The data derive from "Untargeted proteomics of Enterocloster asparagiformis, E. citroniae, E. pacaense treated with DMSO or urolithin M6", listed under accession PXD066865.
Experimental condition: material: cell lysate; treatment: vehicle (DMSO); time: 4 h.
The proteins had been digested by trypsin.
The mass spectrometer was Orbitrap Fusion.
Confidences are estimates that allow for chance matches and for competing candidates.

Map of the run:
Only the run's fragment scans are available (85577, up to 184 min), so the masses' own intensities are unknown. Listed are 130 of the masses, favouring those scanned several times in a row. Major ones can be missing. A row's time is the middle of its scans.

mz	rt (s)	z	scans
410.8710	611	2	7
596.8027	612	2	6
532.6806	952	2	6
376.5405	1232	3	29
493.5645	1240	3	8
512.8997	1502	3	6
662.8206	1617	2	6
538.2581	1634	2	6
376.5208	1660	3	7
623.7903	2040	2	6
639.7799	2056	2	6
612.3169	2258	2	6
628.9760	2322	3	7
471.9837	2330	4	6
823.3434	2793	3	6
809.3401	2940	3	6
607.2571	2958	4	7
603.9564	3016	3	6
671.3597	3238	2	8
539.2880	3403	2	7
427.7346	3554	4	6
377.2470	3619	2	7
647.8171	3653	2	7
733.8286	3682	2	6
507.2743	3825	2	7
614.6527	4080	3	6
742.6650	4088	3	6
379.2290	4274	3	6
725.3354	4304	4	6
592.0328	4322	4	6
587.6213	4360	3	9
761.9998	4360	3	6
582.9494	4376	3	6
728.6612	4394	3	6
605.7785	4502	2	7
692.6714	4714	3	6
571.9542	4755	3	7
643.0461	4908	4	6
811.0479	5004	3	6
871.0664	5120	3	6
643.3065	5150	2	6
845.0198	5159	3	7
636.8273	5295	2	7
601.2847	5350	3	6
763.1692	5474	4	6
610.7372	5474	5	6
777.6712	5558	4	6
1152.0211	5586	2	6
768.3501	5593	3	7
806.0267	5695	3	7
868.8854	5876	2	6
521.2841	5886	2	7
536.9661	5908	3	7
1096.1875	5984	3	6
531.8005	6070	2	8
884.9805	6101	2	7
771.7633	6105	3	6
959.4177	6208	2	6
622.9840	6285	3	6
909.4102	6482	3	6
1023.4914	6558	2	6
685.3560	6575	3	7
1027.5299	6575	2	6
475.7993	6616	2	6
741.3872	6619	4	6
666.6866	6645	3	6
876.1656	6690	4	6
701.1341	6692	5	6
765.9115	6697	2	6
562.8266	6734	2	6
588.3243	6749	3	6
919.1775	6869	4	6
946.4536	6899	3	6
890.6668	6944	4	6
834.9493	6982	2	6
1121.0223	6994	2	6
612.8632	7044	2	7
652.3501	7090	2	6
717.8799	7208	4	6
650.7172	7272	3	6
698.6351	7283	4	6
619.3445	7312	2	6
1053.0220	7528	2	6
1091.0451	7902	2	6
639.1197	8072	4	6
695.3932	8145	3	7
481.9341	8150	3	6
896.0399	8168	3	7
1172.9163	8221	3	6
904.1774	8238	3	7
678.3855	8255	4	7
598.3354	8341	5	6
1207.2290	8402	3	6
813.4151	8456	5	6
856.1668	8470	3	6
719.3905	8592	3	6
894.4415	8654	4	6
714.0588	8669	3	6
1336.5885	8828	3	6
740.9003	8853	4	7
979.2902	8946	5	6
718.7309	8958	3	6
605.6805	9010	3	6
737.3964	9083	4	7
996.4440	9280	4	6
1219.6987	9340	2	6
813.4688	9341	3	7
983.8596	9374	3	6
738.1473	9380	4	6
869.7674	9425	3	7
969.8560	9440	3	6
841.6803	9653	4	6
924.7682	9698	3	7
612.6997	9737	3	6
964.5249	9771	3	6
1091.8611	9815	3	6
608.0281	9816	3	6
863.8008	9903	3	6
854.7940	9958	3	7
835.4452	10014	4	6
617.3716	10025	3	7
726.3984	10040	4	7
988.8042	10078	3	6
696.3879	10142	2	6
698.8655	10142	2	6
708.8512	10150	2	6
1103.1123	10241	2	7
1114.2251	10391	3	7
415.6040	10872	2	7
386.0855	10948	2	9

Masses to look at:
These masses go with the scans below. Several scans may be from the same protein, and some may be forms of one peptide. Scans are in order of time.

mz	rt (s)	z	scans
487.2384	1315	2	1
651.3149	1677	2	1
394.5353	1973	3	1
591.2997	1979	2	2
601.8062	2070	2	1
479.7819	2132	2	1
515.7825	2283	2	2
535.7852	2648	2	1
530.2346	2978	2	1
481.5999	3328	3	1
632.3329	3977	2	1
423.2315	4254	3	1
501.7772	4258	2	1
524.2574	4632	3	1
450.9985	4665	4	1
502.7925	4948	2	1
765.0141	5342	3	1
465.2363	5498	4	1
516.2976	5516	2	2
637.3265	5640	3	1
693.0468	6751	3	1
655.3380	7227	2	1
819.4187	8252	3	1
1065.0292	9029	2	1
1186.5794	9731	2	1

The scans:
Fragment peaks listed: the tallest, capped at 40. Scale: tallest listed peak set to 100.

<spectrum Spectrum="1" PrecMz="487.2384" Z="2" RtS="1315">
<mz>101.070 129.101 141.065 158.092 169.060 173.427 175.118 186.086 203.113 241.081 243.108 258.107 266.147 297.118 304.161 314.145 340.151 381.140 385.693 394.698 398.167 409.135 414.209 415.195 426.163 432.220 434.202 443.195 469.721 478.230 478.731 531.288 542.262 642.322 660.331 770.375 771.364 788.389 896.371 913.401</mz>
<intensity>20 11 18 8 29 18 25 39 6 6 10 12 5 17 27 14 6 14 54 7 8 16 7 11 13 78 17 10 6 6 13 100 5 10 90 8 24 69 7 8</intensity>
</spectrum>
Identified fragments:
m/z 175.118: y1+ +R
m/z 304.161: y2+ +E
m/z 432.220: y3+ +Q
m/z 531.288: y4+ +V
m/z 266.147: y4++
m/z 660.331: y5+ +E
m/z 788.389: y6+ +Q
m/z 394.698: y6++
m/z 186.086: b2+ +AN
m/z 314.145: b3+ +Q
m/z 414.209: y3-H2O+
m/z 415.195: y3-NH3+
m/z 642.322: y5-H2O+
m/z 770.375: y6-H2O+
m/z 771.364: y6-NH3+
m/z 385.693: y6-H2O++
m/z 169.060: b2-NH3+
m/z 297.118: b3-NH3+
m/z 426.163: b4-NH3+
m/z 158.092: a2+
m/z 478.230: precursor-H2O++
m/z 243.108: internal NQ
m/z 258.107: internal QE
m/z 101.070: Imm-Q
Likeliest peptide: ANQEVQER (high, 99%)

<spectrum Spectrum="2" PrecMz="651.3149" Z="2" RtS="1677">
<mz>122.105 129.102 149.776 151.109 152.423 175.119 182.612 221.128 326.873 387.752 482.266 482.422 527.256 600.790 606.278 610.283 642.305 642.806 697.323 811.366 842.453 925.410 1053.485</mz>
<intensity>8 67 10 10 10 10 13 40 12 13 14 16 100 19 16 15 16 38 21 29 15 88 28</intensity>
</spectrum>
Identified fragments:
m/z 175.119: y1+ +R
m/z 697.323: y6+
m/z 811.366: y7+ +N
m/z 925.410: y8+ +N
m/z 527.256: y9++ +K
m/z 600.790: y10++ +F
m/z 221.128: a2+
m/z 642.305: precursor-H2O++
m/z 642.806: precursor-NH3++
Likeliest peptide: TFKNNSSYQGR (high, 99%)

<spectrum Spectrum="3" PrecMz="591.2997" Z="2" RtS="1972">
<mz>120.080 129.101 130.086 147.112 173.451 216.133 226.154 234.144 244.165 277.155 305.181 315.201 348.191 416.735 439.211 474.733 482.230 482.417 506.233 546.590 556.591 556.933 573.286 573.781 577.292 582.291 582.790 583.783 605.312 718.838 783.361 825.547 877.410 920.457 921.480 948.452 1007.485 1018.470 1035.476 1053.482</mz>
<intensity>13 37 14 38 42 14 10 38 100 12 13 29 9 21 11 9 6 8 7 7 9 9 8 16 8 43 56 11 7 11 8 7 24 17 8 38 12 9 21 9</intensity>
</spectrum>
Identified fragments:
m/z 147.112: y1+ +K
m/z 234.144: y2+ +S
m/z 305.181: y3+ +A
m/z 577.292: y6+ +TGN
m/z 416.735: y8++ +RV
m/z 506.233: b4+
m/z 877.410: b8+
m/z 439.211: b8++
m/z 948.452: b9+ +A
m/z 474.733: b9++
m/z 1035.476: b10+ +S
m/z 129.101: y1-H2O+
m/z 130.086: y1-NH3+
m/z 216.133: y2-H2O+
m/z 920.457: a9+
m/z 1007.485: a10+
m/z 582.291: precursor-H2O++
m/z 582.790: precursor-NH3++
m/z 120.080: Imm-F
Likeliest peptide: FSDRVTGNASK (high, 99%)

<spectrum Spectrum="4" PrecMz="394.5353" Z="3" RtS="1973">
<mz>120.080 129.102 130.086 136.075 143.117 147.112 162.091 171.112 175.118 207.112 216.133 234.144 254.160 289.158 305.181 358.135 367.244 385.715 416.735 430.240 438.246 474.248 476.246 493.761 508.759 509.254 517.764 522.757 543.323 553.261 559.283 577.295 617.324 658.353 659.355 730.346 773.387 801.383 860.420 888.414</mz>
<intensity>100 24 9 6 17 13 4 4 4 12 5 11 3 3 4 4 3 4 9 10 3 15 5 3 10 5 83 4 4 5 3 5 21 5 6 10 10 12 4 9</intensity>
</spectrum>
The same neutral mass as scan 3, in a different charge state and at about the same time. Recurring here: that scan's y1+, y2+, y3+, y6+ and y8++.
Identified fragments:
m/z 147.112: y1+ +K
m/z 234.144: y2+ +S
m/z 305.181: y3+ +A
m/z 476.246: y5+ +GN
m/z 577.295: y6+ +T
m/z 416.735: y8++ +RV
m/z 474.248: y9++ +D
m/z 517.764: y10++ +S
m/z 129.102: y1-H2O+
m/z 130.086: y1-NH3+
m/z 216.133: y2-H2O+
m/z 559.283: y6-H2O+
m/z 658.353: y7-H2O+
m/z 508.759: y10-H2O++
m/z 509.254: y10-NH3++
m/z 207.112: a2+
m/z 120.080: Imm-F
Likeliest peptide: FSDRVTGNASK (high, 99%)

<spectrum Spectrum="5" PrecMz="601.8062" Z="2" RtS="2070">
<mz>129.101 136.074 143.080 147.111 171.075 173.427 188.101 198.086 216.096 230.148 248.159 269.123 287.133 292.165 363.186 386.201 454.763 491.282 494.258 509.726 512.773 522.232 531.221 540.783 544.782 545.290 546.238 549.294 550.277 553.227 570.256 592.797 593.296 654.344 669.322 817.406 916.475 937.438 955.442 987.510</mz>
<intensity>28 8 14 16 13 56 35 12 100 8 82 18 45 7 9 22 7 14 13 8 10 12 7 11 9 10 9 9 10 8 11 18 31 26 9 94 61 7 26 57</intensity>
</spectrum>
Identified fragments:
m/z 147.111: y1+ +K
m/z 248.159: y2+ +T
m/z 363.186: y3+ +D
m/z 491.282: y4+ +K
m/z 654.344: y5+ +Y
m/z 817.406: y6+ +Y
m/z 916.475: y7+ +V
m/z 987.510: y8+ +A
m/z 494.258: y8++
m/z 544.782: y9++ +T
m/z 216.096: b2+ +NT
m/z 287.133: b3+ +A
m/z 386.201: b4+ +V
m/z 955.442: b8+
m/z 129.101: y1-H2O+
m/z 230.148: y2-H2O+
m/z 198.086: b2-H2O+
m/z 269.123: b3-H2O+
m/z 937.438: b8-H2O+
m/z 188.101: a2+
m/z 592.797: precursor-H2O++
m/z 593.296: precursor-NH3++
m/z 292.165: internal YK
m/z 570.256: internal YYKD
m/z 136.074: Imm-Y
Likeliest peptide: NTAVYYKDTK (high, 99%)

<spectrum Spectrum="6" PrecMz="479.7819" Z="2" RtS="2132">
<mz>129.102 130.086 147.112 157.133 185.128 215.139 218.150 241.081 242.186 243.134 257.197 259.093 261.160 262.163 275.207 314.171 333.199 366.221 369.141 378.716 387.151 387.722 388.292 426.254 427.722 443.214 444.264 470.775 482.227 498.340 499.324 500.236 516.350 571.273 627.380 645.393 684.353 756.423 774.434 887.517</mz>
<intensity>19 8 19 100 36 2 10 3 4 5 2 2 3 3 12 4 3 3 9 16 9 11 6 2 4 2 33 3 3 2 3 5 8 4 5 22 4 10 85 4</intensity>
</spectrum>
Identified fragments:
m/z 147.112: y1+ +K
m/z 275.207: y2+ +K
m/z 388.292: y3+ +L
m/z 516.350: y4+ +Q
m/z 645.393: y5+ +E
m/z 774.434: y6+ +E
m/z 387.722: y6++
m/z 887.517: y7+ +L
m/z 444.264: y7++
m/z 185.128: b2+ +AL
m/z 314.171: b3+ +E
m/z 443.214: b4+ +E
m/z 571.273: b5+ +Q
m/z 684.353: b6+ +L
m/z 129.102: y1-H2O+
m/z 130.086: y1-NH3+
m/z 257.197: y2-H2O+
m/z 498.340: y4-H2O+
m/z 499.324: y4-NH3+
m/z 627.380: y5-H2O+
m/z 756.423: y6-H2O+
m/z 378.716: y6-H2O++
m/z 157.133: a2+
m/z 470.775: precursor-H2O++
m/z 215.139: internal LE-CO
m/z 241.081: internal EE-H2O
m/z 242.186: internal LK
m/z 243.134: internal LE
m/z 259.093: internal EE
m/z 369.141: internal EEQ-H2O
m/z 387.151: internal EEQ
m/z 500.236: internal LEEQ
Likeliest peptide: ALEEQLKK (high, 99%)

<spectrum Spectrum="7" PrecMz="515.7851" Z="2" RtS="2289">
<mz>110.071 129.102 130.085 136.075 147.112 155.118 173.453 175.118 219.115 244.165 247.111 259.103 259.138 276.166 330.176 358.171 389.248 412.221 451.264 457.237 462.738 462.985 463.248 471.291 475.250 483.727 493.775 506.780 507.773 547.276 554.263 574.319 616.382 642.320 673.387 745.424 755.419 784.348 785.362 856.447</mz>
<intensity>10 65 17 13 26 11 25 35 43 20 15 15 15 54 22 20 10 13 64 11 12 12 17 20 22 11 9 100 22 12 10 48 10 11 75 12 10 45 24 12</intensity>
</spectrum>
Identified fragments:
m/z 175.118: y1+ +R
m/z 276.166: y2+ +T
m/z 389.248: y3+ +I
m/z 616.382: y5+ +NL
m/z 745.424: y6+ +E
m/z 451.264: y7++ +R
m/z 642.320: b5+
m/z 755.419: b6+ +I
m/z 856.447: b7+ +T
m/z 259.138: y2-NH3+
m/z 506.780: precursor-H2O++
Likeliest peptide: ERENLITR (fairly high, 90%)
Probable second peptide in the scan: GSNVVVSGSPK, 2+, precursor 515.78. Ions: y1+ 147.112, y2+ 244.165, b3+ 259.103, b4+ 358.171, b5+ 457.237, y5+ 475.250, y6+ 574.319, y7+ 673.387

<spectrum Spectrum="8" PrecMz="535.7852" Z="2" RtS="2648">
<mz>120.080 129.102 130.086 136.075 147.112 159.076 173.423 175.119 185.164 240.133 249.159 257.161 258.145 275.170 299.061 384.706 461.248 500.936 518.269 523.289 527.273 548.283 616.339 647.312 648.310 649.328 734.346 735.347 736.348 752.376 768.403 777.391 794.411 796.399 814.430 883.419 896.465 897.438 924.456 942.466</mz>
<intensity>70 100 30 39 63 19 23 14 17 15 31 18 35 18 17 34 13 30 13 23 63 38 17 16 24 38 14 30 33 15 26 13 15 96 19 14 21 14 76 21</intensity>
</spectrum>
Identified fragments:
m/z 147.112: y1+ +K
m/z 275.170: y2+ +Q
m/z 523.289: y4+ +TF
m/z 794.411: y6+ +RD
m/z 548.283: b4+
m/z 649.328: b5+ +T
m/z 796.399: b6+ +F
m/z 924.456: b7+ +Q
m/z 129.102: y1-H2O+
m/z 130.086: y1-NH3+
m/z 257.161: y2-H2O+
m/z 258.145: y2-NH3+
m/z 777.391: y6-NH3+
m/z 249.159: a2+
m/z 768.403: a6+
m/z 896.465: a7+
m/z 527.273: precursor-NH3++
m/z 120.080: Imm-F
m/z 136.075: Imm-Y
Likeliest peptide: YIRDTFQK (fairly high, 85%); else something else (very low, 15%)

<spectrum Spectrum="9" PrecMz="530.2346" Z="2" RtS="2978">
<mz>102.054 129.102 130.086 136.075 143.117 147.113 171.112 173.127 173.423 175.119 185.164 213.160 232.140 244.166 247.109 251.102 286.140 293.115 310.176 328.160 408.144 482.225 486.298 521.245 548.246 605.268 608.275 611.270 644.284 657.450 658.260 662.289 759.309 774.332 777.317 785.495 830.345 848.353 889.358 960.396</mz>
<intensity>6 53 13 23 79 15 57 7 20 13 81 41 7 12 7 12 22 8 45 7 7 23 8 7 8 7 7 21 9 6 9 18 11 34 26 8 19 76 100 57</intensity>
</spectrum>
Identified fragments:
m/z 147.113: y1+ +K
m/z 310.176: y2+ +Y
m/z 482.225: y4+ +GD
m/z 611.270: y5+ +E
m/z 774.332: y6+ +Y
m/z 889.358: y7+ +D
m/z 960.396: y8+ +A
m/z 171.112: b2+ +VA
m/z 286.140: b3+ +D
m/z 129.102: y1-H2O+
m/z 130.086: y1-NH3+
m/z 143.117: a2+
m/z 293.115: internal YE
m/z 102.054: Imm-E
m/z 136.075: Imm-Y
Likeliest peptide: VADYEGDYK (high, 99%)

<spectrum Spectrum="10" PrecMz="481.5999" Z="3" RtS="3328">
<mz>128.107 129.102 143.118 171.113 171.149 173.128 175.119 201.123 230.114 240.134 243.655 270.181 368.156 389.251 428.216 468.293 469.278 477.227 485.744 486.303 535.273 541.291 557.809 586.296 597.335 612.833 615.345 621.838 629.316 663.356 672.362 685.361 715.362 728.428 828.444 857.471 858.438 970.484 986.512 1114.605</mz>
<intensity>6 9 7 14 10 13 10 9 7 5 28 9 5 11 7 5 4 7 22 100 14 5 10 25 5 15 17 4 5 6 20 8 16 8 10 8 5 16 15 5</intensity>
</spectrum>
Identified fragments:
m/z 175.119: y1+ +R
m/z 389.251: y3+ +TL
m/z 486.303: y4+ +P
m/z 243.655: y4++
m/z 615.345: y5+ +E
m/z 728.428: y6+ +L
m/z 857.471: y7+ +E
m/z 986.512: y8+ +E
m/z 1114.605: y9+ +K
m/z 557.809: y9++
m/z 621.838: y10++ +Q
m/z 672.362: y11++ +T
m/z 201.123: b2+ +VT
m/z 715.362: b6+
m/z 828.444: b7+ +L
m/z 468.293: y4-H2O+
m/z 469.278: y4-NH3+
m/z 597.335: y5-H2O+
m/z 612.833: y10-H2O++
m/z 663.356: y11-H2O++
m/z 173.128: a2+
m/z 230.114: internal TQ
Likeliest peptide: VTQKEELEPTLR (high, 99%)

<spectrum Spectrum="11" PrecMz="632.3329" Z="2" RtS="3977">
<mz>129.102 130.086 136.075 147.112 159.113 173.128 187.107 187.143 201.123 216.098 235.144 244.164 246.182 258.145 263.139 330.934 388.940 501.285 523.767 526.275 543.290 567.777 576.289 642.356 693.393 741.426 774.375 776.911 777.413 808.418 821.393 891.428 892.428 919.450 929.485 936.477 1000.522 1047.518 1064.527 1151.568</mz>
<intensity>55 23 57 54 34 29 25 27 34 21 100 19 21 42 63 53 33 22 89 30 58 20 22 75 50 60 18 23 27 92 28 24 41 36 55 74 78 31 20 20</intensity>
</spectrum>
Identified fragments:
m/z 147.112: y1+ +K
m/z 244.164: y2+ +P
m/z 543.290: y5+ +GQN
m/z 642.356: y6+ +V
m/z 741.426: y7+ +V
m/z 929.485: y9+ +GM
m/z 1000.522: y10+ +A
m/z 263.139: b2+ +VY
m/z 129.102: y1-H2O+
m/z 130.086: y1-NH3+
m/z 235.144: a2+
m/z 136.075: Imm-Y
Likeliest peptide: VYAGMVVGQNPK isolated at M+1 (high, 99%)

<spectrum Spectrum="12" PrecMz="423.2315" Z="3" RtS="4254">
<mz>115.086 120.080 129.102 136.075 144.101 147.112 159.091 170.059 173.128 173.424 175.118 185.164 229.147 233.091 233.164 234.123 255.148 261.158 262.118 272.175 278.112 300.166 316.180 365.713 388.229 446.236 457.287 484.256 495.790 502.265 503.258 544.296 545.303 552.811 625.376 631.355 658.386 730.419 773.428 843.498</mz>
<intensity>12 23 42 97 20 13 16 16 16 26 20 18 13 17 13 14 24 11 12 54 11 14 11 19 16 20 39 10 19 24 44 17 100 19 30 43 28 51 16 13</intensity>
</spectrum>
Identified fragments:
m/z 175.118: y1+ +R
m/z 388.229: y3+ +VN
m/z 503.258: y4+ +D
m/z 631.355: y5+ +K
m/z 316.180: y5++
m/z 730.419: y6+ +V
m/z 365.713: y6++
m/z 843.498: y7+ +I
m/z 495.790: y8++ +F
m/z 552.811: y9++ +N
m/z 278.112: b2+ +YN
m/z 544.296: y9-NH3++
m/z 120.080: Imm-F
m/z 136.075: Imm-Y
Likeliest peptide: YNFIVKDVNR (high, 99%)

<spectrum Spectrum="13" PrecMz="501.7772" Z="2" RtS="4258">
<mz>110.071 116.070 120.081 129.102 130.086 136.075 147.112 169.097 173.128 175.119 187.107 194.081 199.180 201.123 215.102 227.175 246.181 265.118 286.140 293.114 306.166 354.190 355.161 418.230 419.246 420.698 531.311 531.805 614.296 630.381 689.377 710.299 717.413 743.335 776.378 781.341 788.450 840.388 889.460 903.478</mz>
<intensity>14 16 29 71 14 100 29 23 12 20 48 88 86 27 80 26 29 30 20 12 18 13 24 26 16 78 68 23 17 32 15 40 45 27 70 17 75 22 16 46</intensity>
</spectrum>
Identified fragments:
m/z 147.112: y1+ +K
m/z 246.181: y2+ +V
m/z 418.230: y4+ +GD
m/z 531.311: y5+ +I
m/z 630.381: y6+ +V
m/z 717.413: y7+ +S
m/z 788.450: y8+ +A
m/z 903.478: y9+ +D
m/z 215.102: b2+ +VD
m/z 286.140: b3+ +A
m/z 129.102: y1-H2O+
m/z 130.086: y1-NH3+
m/z 355.161: b4-H2O+
m/z 187.107: a2+
Likeliest peptide: VDASVIGDVK (high, 99%)

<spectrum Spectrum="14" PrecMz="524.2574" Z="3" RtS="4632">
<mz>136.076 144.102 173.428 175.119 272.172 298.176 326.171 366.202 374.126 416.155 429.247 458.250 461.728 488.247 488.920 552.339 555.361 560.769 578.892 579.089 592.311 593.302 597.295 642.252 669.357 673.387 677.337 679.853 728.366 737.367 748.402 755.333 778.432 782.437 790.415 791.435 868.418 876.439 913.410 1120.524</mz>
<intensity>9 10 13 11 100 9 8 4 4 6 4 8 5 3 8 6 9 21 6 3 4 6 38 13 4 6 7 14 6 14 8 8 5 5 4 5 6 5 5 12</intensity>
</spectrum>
Identified fragments: nothing assigned
Likeliest peptide: unidentified

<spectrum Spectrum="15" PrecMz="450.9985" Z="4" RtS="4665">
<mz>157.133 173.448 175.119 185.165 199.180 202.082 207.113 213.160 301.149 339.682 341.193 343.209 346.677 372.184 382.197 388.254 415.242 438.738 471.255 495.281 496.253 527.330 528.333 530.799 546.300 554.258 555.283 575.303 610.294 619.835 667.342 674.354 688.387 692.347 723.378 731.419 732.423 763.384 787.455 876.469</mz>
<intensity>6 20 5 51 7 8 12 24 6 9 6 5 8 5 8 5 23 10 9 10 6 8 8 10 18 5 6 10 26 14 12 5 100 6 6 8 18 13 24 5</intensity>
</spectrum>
Identified fragments:
m/z 341.193: y3+ +HGK
m/z 555.283: y5+ +VD
m/z 692.347: y6+ +H
m/z 346.677: y6++
m/z 763.384: y7+ +A
m/z 382.197: y7++
m/z 876.469: y8+ +I
m/z 438.738: y8++
m/z 495.281: y9++ +I
m/z 530.799: y10++ +A
m/z 496.253: b4-H2O+
m/z 610.294: b5-H2O+
m/z 723.378: b6-H2O+
Likeliest peptide: EDIRNIAIIAHVDHGK (fairly high, 90%)

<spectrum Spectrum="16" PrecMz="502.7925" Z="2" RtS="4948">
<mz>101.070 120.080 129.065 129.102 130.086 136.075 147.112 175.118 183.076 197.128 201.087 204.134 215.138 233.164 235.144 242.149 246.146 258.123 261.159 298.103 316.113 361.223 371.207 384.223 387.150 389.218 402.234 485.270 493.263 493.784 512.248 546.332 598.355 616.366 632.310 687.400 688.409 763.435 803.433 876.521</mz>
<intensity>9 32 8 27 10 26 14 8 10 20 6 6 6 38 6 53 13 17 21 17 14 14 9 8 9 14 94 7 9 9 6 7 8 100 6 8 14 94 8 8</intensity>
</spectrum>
Identified fragments:
m/z 147.112: y1+ +K
m/z 402.234: y4+ +PGT
m/z 616.366: y6+ +IT
m/z 763.435: y7+ +F
m/z 876.521: y8+ +L
m/z 129.065: b2+ +GA
m/z 242.149: b3+ +L
m/z 389.218: b4+ +F
m/z 129.102: y1-H2O+
m/z 130.086: y1-NH3+
m/z 384.223: y4-H2O+
m/z 485.270: y5-H2O+
m/z 598.355: y6-H2O+
m/z 371.207: b4-H2O+
m/z 101.070: a2+
m/z 361.223: a4+
m/z 493.784: precursor-H2O++
m/z 197.128: internal IT-H2O
m/z 215.138: internal IT
m/z 233.164: internal LF-CO
m/z 261.159: internal LF
m/z 120.080: Imm-F
Likeliest peptide: GALFITPGTK (high, 99%)

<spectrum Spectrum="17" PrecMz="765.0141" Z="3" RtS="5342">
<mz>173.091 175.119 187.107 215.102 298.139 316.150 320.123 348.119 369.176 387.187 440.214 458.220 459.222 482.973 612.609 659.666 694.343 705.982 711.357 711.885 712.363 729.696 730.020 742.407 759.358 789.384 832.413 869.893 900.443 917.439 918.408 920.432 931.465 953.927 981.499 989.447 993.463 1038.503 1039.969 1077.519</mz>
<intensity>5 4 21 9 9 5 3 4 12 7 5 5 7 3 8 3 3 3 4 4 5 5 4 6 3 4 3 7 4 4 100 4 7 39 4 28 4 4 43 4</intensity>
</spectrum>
Identified fragments:
m/z 175.119: y1+ +R
m/z 742.407: y6+
m/z 918.408: y14++
m/z 953.927: y15++ +A
m/z 989.447: y16++ +A
m/z 1039.969: y17++ +T
m/z 215.102: b2+ +DV
m/z 316.150: b3+ +T
m/z 387.187: b4+ +A
m/z 458.220: b5+ +A
m/z 298.139: b3-H2O+
m/z 369.176: b4-H2O+
m/z 440.214: b5-H2O+
m/z 187.107: a2+
m/z 173.091: internal TA
Likeliest peptide: DVTAAPC[+58.0055]EYEREEPEEIVR (fairly high, 90%)

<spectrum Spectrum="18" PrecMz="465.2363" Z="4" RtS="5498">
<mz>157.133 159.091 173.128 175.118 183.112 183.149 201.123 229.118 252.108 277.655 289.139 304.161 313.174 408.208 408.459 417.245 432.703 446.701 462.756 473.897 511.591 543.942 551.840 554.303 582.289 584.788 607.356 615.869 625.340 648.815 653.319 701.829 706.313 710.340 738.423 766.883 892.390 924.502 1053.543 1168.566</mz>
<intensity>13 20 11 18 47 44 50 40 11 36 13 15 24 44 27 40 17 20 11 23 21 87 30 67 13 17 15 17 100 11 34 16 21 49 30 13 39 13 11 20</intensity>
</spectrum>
Identified fragments:
m/z 175.118: y1+ +R
m/z 304.161: y2+ +E
m/z 417.245: y3+ +I
m/z 554.303: y4+ +H
m/z 277.655: y4++
m/z 625.340: y5+ +A
m/z 313.174: y5++
m/z 738.423: y6+ +I
m/z 924.502: y7+ +W
m/z 462.756: y7++
m/z 1053.543: y8+ +E
m/z 1168.566: y9+ +D
m/z 584.788: y9++
m/z 653.319: y10++ +H
m/z 710.340: y11++ +N
m/z 473.897: y11+++
m/z 766.883: y12++ +I
m/z 511.591: y12+++
m/z 543.942: y13+++ +P
m/z 408.208: y13++++
m/z 582.289: y14+++ +D
m/z 229.118: b2+ +LD
m/z 701.829: y11-NH3++
m/z 201.123: a2+
m/z 252.108: internal NH
m/z 706.313: internal PINHDE
m/z 159.091: Imm-W
m/z 408.459: y13++++ isotope
Likeliest peptide: LDPINHDEWIAHIER (high, 99%)

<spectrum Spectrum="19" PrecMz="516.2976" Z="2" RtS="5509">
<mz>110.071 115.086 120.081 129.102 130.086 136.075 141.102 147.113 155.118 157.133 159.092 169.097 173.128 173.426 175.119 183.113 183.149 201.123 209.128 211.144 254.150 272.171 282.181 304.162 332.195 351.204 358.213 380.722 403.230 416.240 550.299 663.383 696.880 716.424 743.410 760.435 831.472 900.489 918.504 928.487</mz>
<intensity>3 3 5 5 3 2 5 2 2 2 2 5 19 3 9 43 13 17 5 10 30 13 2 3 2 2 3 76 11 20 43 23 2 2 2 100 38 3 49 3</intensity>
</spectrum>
Identified fragments:
m/z 175.119: y1+ +R
m/z 304.162: y2+ +E
m/z 403.230: y3+ +V
m/z 550.299: y4+ +F
m/z 663.383: y5+ +L
m/z 332.195: y5++
m/z 760.435: y6+ +P
m/z 380.722: y6++
m/z 831.472: y7+ +A
m/z 416.240: y7++
m/z 918.504: y8+ +S
m/z 201.123: b2+ +IS
m/z 743.410: y6-NH3+
m/z 900.489: y8-H2O+
m/z 183.113: b2-H2O+
m/z 254.150: b3-H2O+
m/z 351.204: b4-H2O+
m/z 173.128: a2+
m/z 141.102: internal AP-CO
m/z 169.097: internal AP
m/z 183.149: internal PL-CO
m/z 211.144: internal PL
m/z 282.181: internal APL
m/z 358.213: internal PLF
m/z 120.081: Imm-F
Likeliest peptide: ISAPLFVER (high, 99%)

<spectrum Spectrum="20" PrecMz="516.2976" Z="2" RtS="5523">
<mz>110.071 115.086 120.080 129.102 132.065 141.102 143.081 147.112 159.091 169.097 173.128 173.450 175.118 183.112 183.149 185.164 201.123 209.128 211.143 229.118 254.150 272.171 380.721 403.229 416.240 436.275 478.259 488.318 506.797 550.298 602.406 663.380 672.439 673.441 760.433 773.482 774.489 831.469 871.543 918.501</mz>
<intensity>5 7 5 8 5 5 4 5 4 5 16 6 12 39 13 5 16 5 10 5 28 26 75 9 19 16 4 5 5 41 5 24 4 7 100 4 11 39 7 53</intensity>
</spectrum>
The same precursor as scan 19 and at about the same time. Shared peaks include scan 19's y3+, y4+, y5+, y6+, y6++, y7+, y7++ and y8+.
Identified fragments:
m/z 175.118: y1+ +R
m/z 403.229: y3+ +VE
m/z 550.298: y4+ +F
m/z 663.380: y5+ +L
m/z 760.433: y6+ +P
m/z 380.721: y6++
m/z 831.469: y7+ +A
m/z 416.240: y7++
m/z 918.501: y8+ +S
m/z 201.123: b2+ +IS
m/z 183.112: b2-H2O+
m/z 254.150: b3-H2O+
m/z 173.128: a2+
m/z 141.102: internal AP-CO
m/z 169.097: internal AP
m/z 183.149: internal PL-CO
m/z 211.143: internal PL
m/z 229.118: internal VE
m/z 120.080: Imm-F
Likeliest peptide: ISAPLFVER (high, 99%)

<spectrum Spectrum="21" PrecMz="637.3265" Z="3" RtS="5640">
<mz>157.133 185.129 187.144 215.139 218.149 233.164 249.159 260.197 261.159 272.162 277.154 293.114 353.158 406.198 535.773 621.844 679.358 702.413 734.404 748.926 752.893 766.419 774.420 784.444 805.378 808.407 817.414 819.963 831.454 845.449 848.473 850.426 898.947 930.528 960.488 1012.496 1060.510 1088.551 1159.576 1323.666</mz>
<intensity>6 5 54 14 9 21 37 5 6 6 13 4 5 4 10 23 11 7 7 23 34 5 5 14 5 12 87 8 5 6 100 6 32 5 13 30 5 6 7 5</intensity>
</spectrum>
Identified fragments:
m/z 218.149: y2+ +AK
m/z 621.844: y11++
m/z 679.358: y12++ +D
m/z 752.893: y13++ +F
m/z 817.414: y14++ +E
m/z 898.947: y15++ +Y
m/z 277.154: b2+ +LY
m/z 406.198: b3+ +E
m/z 808.407: y14-H2O++
m/z 249.159: a2+
Likeliest peptide: LYEFDGLNRVEVQEAK (fairly high, 90%)
Probable second peptide in the scan: TLGAAPDRVVVEASGNIIK, 3+, precursor 637.36. Ions: b2+ 215.139, y2+ 260.197, b3+ 272.162, y7+ 702.413, y8+ 831.454, y9+ 930.528

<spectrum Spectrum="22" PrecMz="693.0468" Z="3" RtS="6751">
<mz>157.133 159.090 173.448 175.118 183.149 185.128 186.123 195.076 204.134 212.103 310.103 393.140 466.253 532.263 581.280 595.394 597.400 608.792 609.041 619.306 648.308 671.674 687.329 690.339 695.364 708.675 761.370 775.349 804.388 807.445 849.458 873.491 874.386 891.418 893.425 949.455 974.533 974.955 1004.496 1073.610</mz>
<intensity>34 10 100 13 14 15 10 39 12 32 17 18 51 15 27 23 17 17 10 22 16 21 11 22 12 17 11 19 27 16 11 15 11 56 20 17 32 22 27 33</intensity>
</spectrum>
Identified fragments:
m/z 175.118: y1+ +R
m/z 532.263: y4+ +DEL
m/z 619.306: y5+ +S
m/z 690.339: y6+ +A
m/z 804.388: y7+ +N
m/z 891.418: y8+ +S
m/z 1004.496: y9+ +L
m/z 974.533: b10+
m/z 1073.610: b11+ +V
m/z 874.386: y8-NH3+
Likeliest peptide: KPFIFVGGGAVLSNASDELR (fairly high, 90%)

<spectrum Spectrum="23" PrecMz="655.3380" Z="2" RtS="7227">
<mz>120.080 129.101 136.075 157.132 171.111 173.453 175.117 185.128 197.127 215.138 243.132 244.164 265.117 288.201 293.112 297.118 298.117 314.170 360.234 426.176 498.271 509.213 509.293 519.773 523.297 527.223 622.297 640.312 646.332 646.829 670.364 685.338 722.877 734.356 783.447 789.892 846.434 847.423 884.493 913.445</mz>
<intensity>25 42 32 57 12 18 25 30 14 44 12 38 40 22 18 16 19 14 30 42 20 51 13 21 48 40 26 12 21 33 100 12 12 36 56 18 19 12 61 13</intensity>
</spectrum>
Identified fragments:
m/z 175.117: y1+ +R
m/z 360.234: y3+ +GK
m/z 523.297: y4+ +Y
m/z 670.364: y5+ +F
m/z 783.447: y6+ +L
m/z 884.493: y7+ +T
m/z 298.117: b2+ +[-17.0265]-QW
m/z 426.176: b3+ +Q
m/z 527.223: b4+ +T
m/z 640.312: b5+ +L
m/z 498.271: y8-NH3++
m/z 509.213: b4-H2O+
m/z 622.297: b5-H2O+
m/z 646.332: precursor-H2O++
m/z 197.127: internal TL-H2O
m/z 215.138: internal TL
m/z 120.080: Imm-F
m/z 136.075: Imm-Y
m/z 646.829: precursor-H2O++ isotope
Likeliest peptide: [-17.0265]-QWQTLFYGKR (high, 99%)

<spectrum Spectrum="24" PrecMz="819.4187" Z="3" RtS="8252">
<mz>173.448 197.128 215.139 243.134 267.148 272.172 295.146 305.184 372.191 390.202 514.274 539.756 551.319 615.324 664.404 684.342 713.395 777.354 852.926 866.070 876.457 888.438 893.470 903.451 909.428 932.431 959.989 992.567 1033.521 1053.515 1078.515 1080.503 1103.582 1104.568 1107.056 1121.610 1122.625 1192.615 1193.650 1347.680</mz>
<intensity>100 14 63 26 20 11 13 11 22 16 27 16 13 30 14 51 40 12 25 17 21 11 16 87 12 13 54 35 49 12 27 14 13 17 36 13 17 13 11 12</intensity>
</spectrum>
Identified fragments:
m/z 713.395: y6+
m/z 876.457: y7+ +Y
m/z 1104.568: y9+ +DL
m/z 852.926: y14++
m/z 903.451: y15++ +T
m/z 959.989: y16++ +I
m/z 1033.521: y17++ +F
m/z 1107.056: y18++ +F
m/z 243.134: b2+ +EI
m/z 390.202: b3+ +F
m/z 372.191: b3-H2O+
m/z 215.139: a2+
m/z 267.148: internal FF-CO
m/z 295.146: internal FF
Likeliest peptide: EIFFITTQELEDLYPDRTPK isolated at M+1 (fairly high, 90%)

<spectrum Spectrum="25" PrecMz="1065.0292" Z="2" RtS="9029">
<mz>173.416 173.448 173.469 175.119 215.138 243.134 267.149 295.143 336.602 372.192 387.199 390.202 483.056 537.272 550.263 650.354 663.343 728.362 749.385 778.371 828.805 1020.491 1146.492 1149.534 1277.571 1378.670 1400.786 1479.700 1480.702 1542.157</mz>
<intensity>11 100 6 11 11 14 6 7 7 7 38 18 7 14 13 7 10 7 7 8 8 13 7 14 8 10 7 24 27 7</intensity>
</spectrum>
Identified fragments:
m/z 175.119: y1+ +R
m/z 387.199: y3+ +PD
m/z 550.263: y4+ +Y
m/z 663.343: y5+ +L
m/z 778.371: y6+ +D
m/z 1020.491: y8+ +LE
m/z 1149.534: y9+ +E
m/z 1378.670: y11+ +TQ
m/z 1479.700: y12+ +T
m/z 243.134: b2+ +EI
m/z 390.202: b3+ +F
m/z 537.272: b4+ +F
m/z 650.354: b5+ +I
m/z 372.192: b3-H2O+
m/z 215.138: a2+
m/z 267.149: internal FF-CO
m/z 295.143: internal FF
m/z 1480.702: y12+ isotope
Likeliest peptide: EIFFITTQELEDLYPDR (high, 99%)

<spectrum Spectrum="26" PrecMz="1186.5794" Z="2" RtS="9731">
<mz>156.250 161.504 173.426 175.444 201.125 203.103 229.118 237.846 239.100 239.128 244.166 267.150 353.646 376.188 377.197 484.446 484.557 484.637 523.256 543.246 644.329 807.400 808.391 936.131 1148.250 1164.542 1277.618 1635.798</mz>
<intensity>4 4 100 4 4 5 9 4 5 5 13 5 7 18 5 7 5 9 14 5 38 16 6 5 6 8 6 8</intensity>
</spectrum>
Identified fragments:
m/z 244.166: y2+ +PK
m/z 644.329: y6+
m/z 807.400: y7+ +Y
m/z 1164.542: y10+ +EDL
m/z 1277.618: y11+ +L
m/z 1635.798: y14+ +TQE
m/z 229.118: b2+ +DI
m/z 376.188: b3+ +F
m/z 523.256: b4+ +F
m/z 201.125: a2+
m/z 203.103: internal TT
Likeliest peptide: DIFFITTQELEDLYPDSTPK (fairly high, 90%)

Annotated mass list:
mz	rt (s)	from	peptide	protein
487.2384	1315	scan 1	ANQEVQER	typA
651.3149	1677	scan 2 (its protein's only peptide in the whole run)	TFKNNSSYQGR	hisZ (rests on one peptide)
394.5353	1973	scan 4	FSDRVTGNASK	ilvB
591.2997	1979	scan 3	FSDRVTGNASK	ilvB
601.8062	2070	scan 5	NTAVYYKDTK	typA
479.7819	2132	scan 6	ALEEQLKK	asnA (or a close relative)
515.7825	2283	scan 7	ERENLITR	asnA
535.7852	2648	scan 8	YIRDTFQK	asnA
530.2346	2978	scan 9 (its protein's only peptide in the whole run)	VADYEGDYK	Uncharacterized protein (A0ABV2G3J7) (rests on one peptide)
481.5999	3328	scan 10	VTQKEELEPTLR	ilvB
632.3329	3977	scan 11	VYAGMVVGQNPK isolated at M+1	typA
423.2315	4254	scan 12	YNFIVKDVNR	ilvB
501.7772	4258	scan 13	VDASVIGDVK	ilvB
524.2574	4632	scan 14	no label	-
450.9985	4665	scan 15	EDIRNIAIIAHVDHGK	typA
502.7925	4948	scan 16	GALFITPGTK	typA
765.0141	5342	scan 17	DVTAAPC[+58.0055]EYEREEPEEIVR	ilvB
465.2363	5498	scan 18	LDPINHDEWIAHIER	ilvB
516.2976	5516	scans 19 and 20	ISAPLFVER	asnA
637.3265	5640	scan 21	LYEFDGLNRVEVQEAK	typA
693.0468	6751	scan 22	KPFIFVGGGAVLSNASDELR	a variant or close relative of ilvB
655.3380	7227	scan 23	[-17.0265]-QWQTLFYGKR	ilvB
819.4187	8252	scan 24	EIFFITTQELEDLYPDRTPK isolated at M+1	asnA
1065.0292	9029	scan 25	EIFFITTQELEDLYPDR	asnA
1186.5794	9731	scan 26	DIFFITTQELEDLYPDSTPK	a variant or close relative of asnA

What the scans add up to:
- Scans 1, 5, 11, 15, 16 and 21: 6 peptides of Large ribosomal subunit assembly factor BipA (typA, C0D125, [Clostridium] asparagiforme). These scans cover residues 6-21, 37-44, 63-72, 259-274 and 513-534 of its 609 residues.
- Scans 3, 4, 10, 12, 13, 17, 18, 22 and 23: 8 peptides of Acetolactate synthase (ilvB, A0ABV1D6A0, Enterocloster hominis) or of its close relatives.
- Scans 6, 7, 8, 19, 20, 24, 25 and 26: 7 peptides of Aspartate--ammonia ligase (asnA, A0A3E2VJQ7, Enterocloster citroniae) or of its close relatives.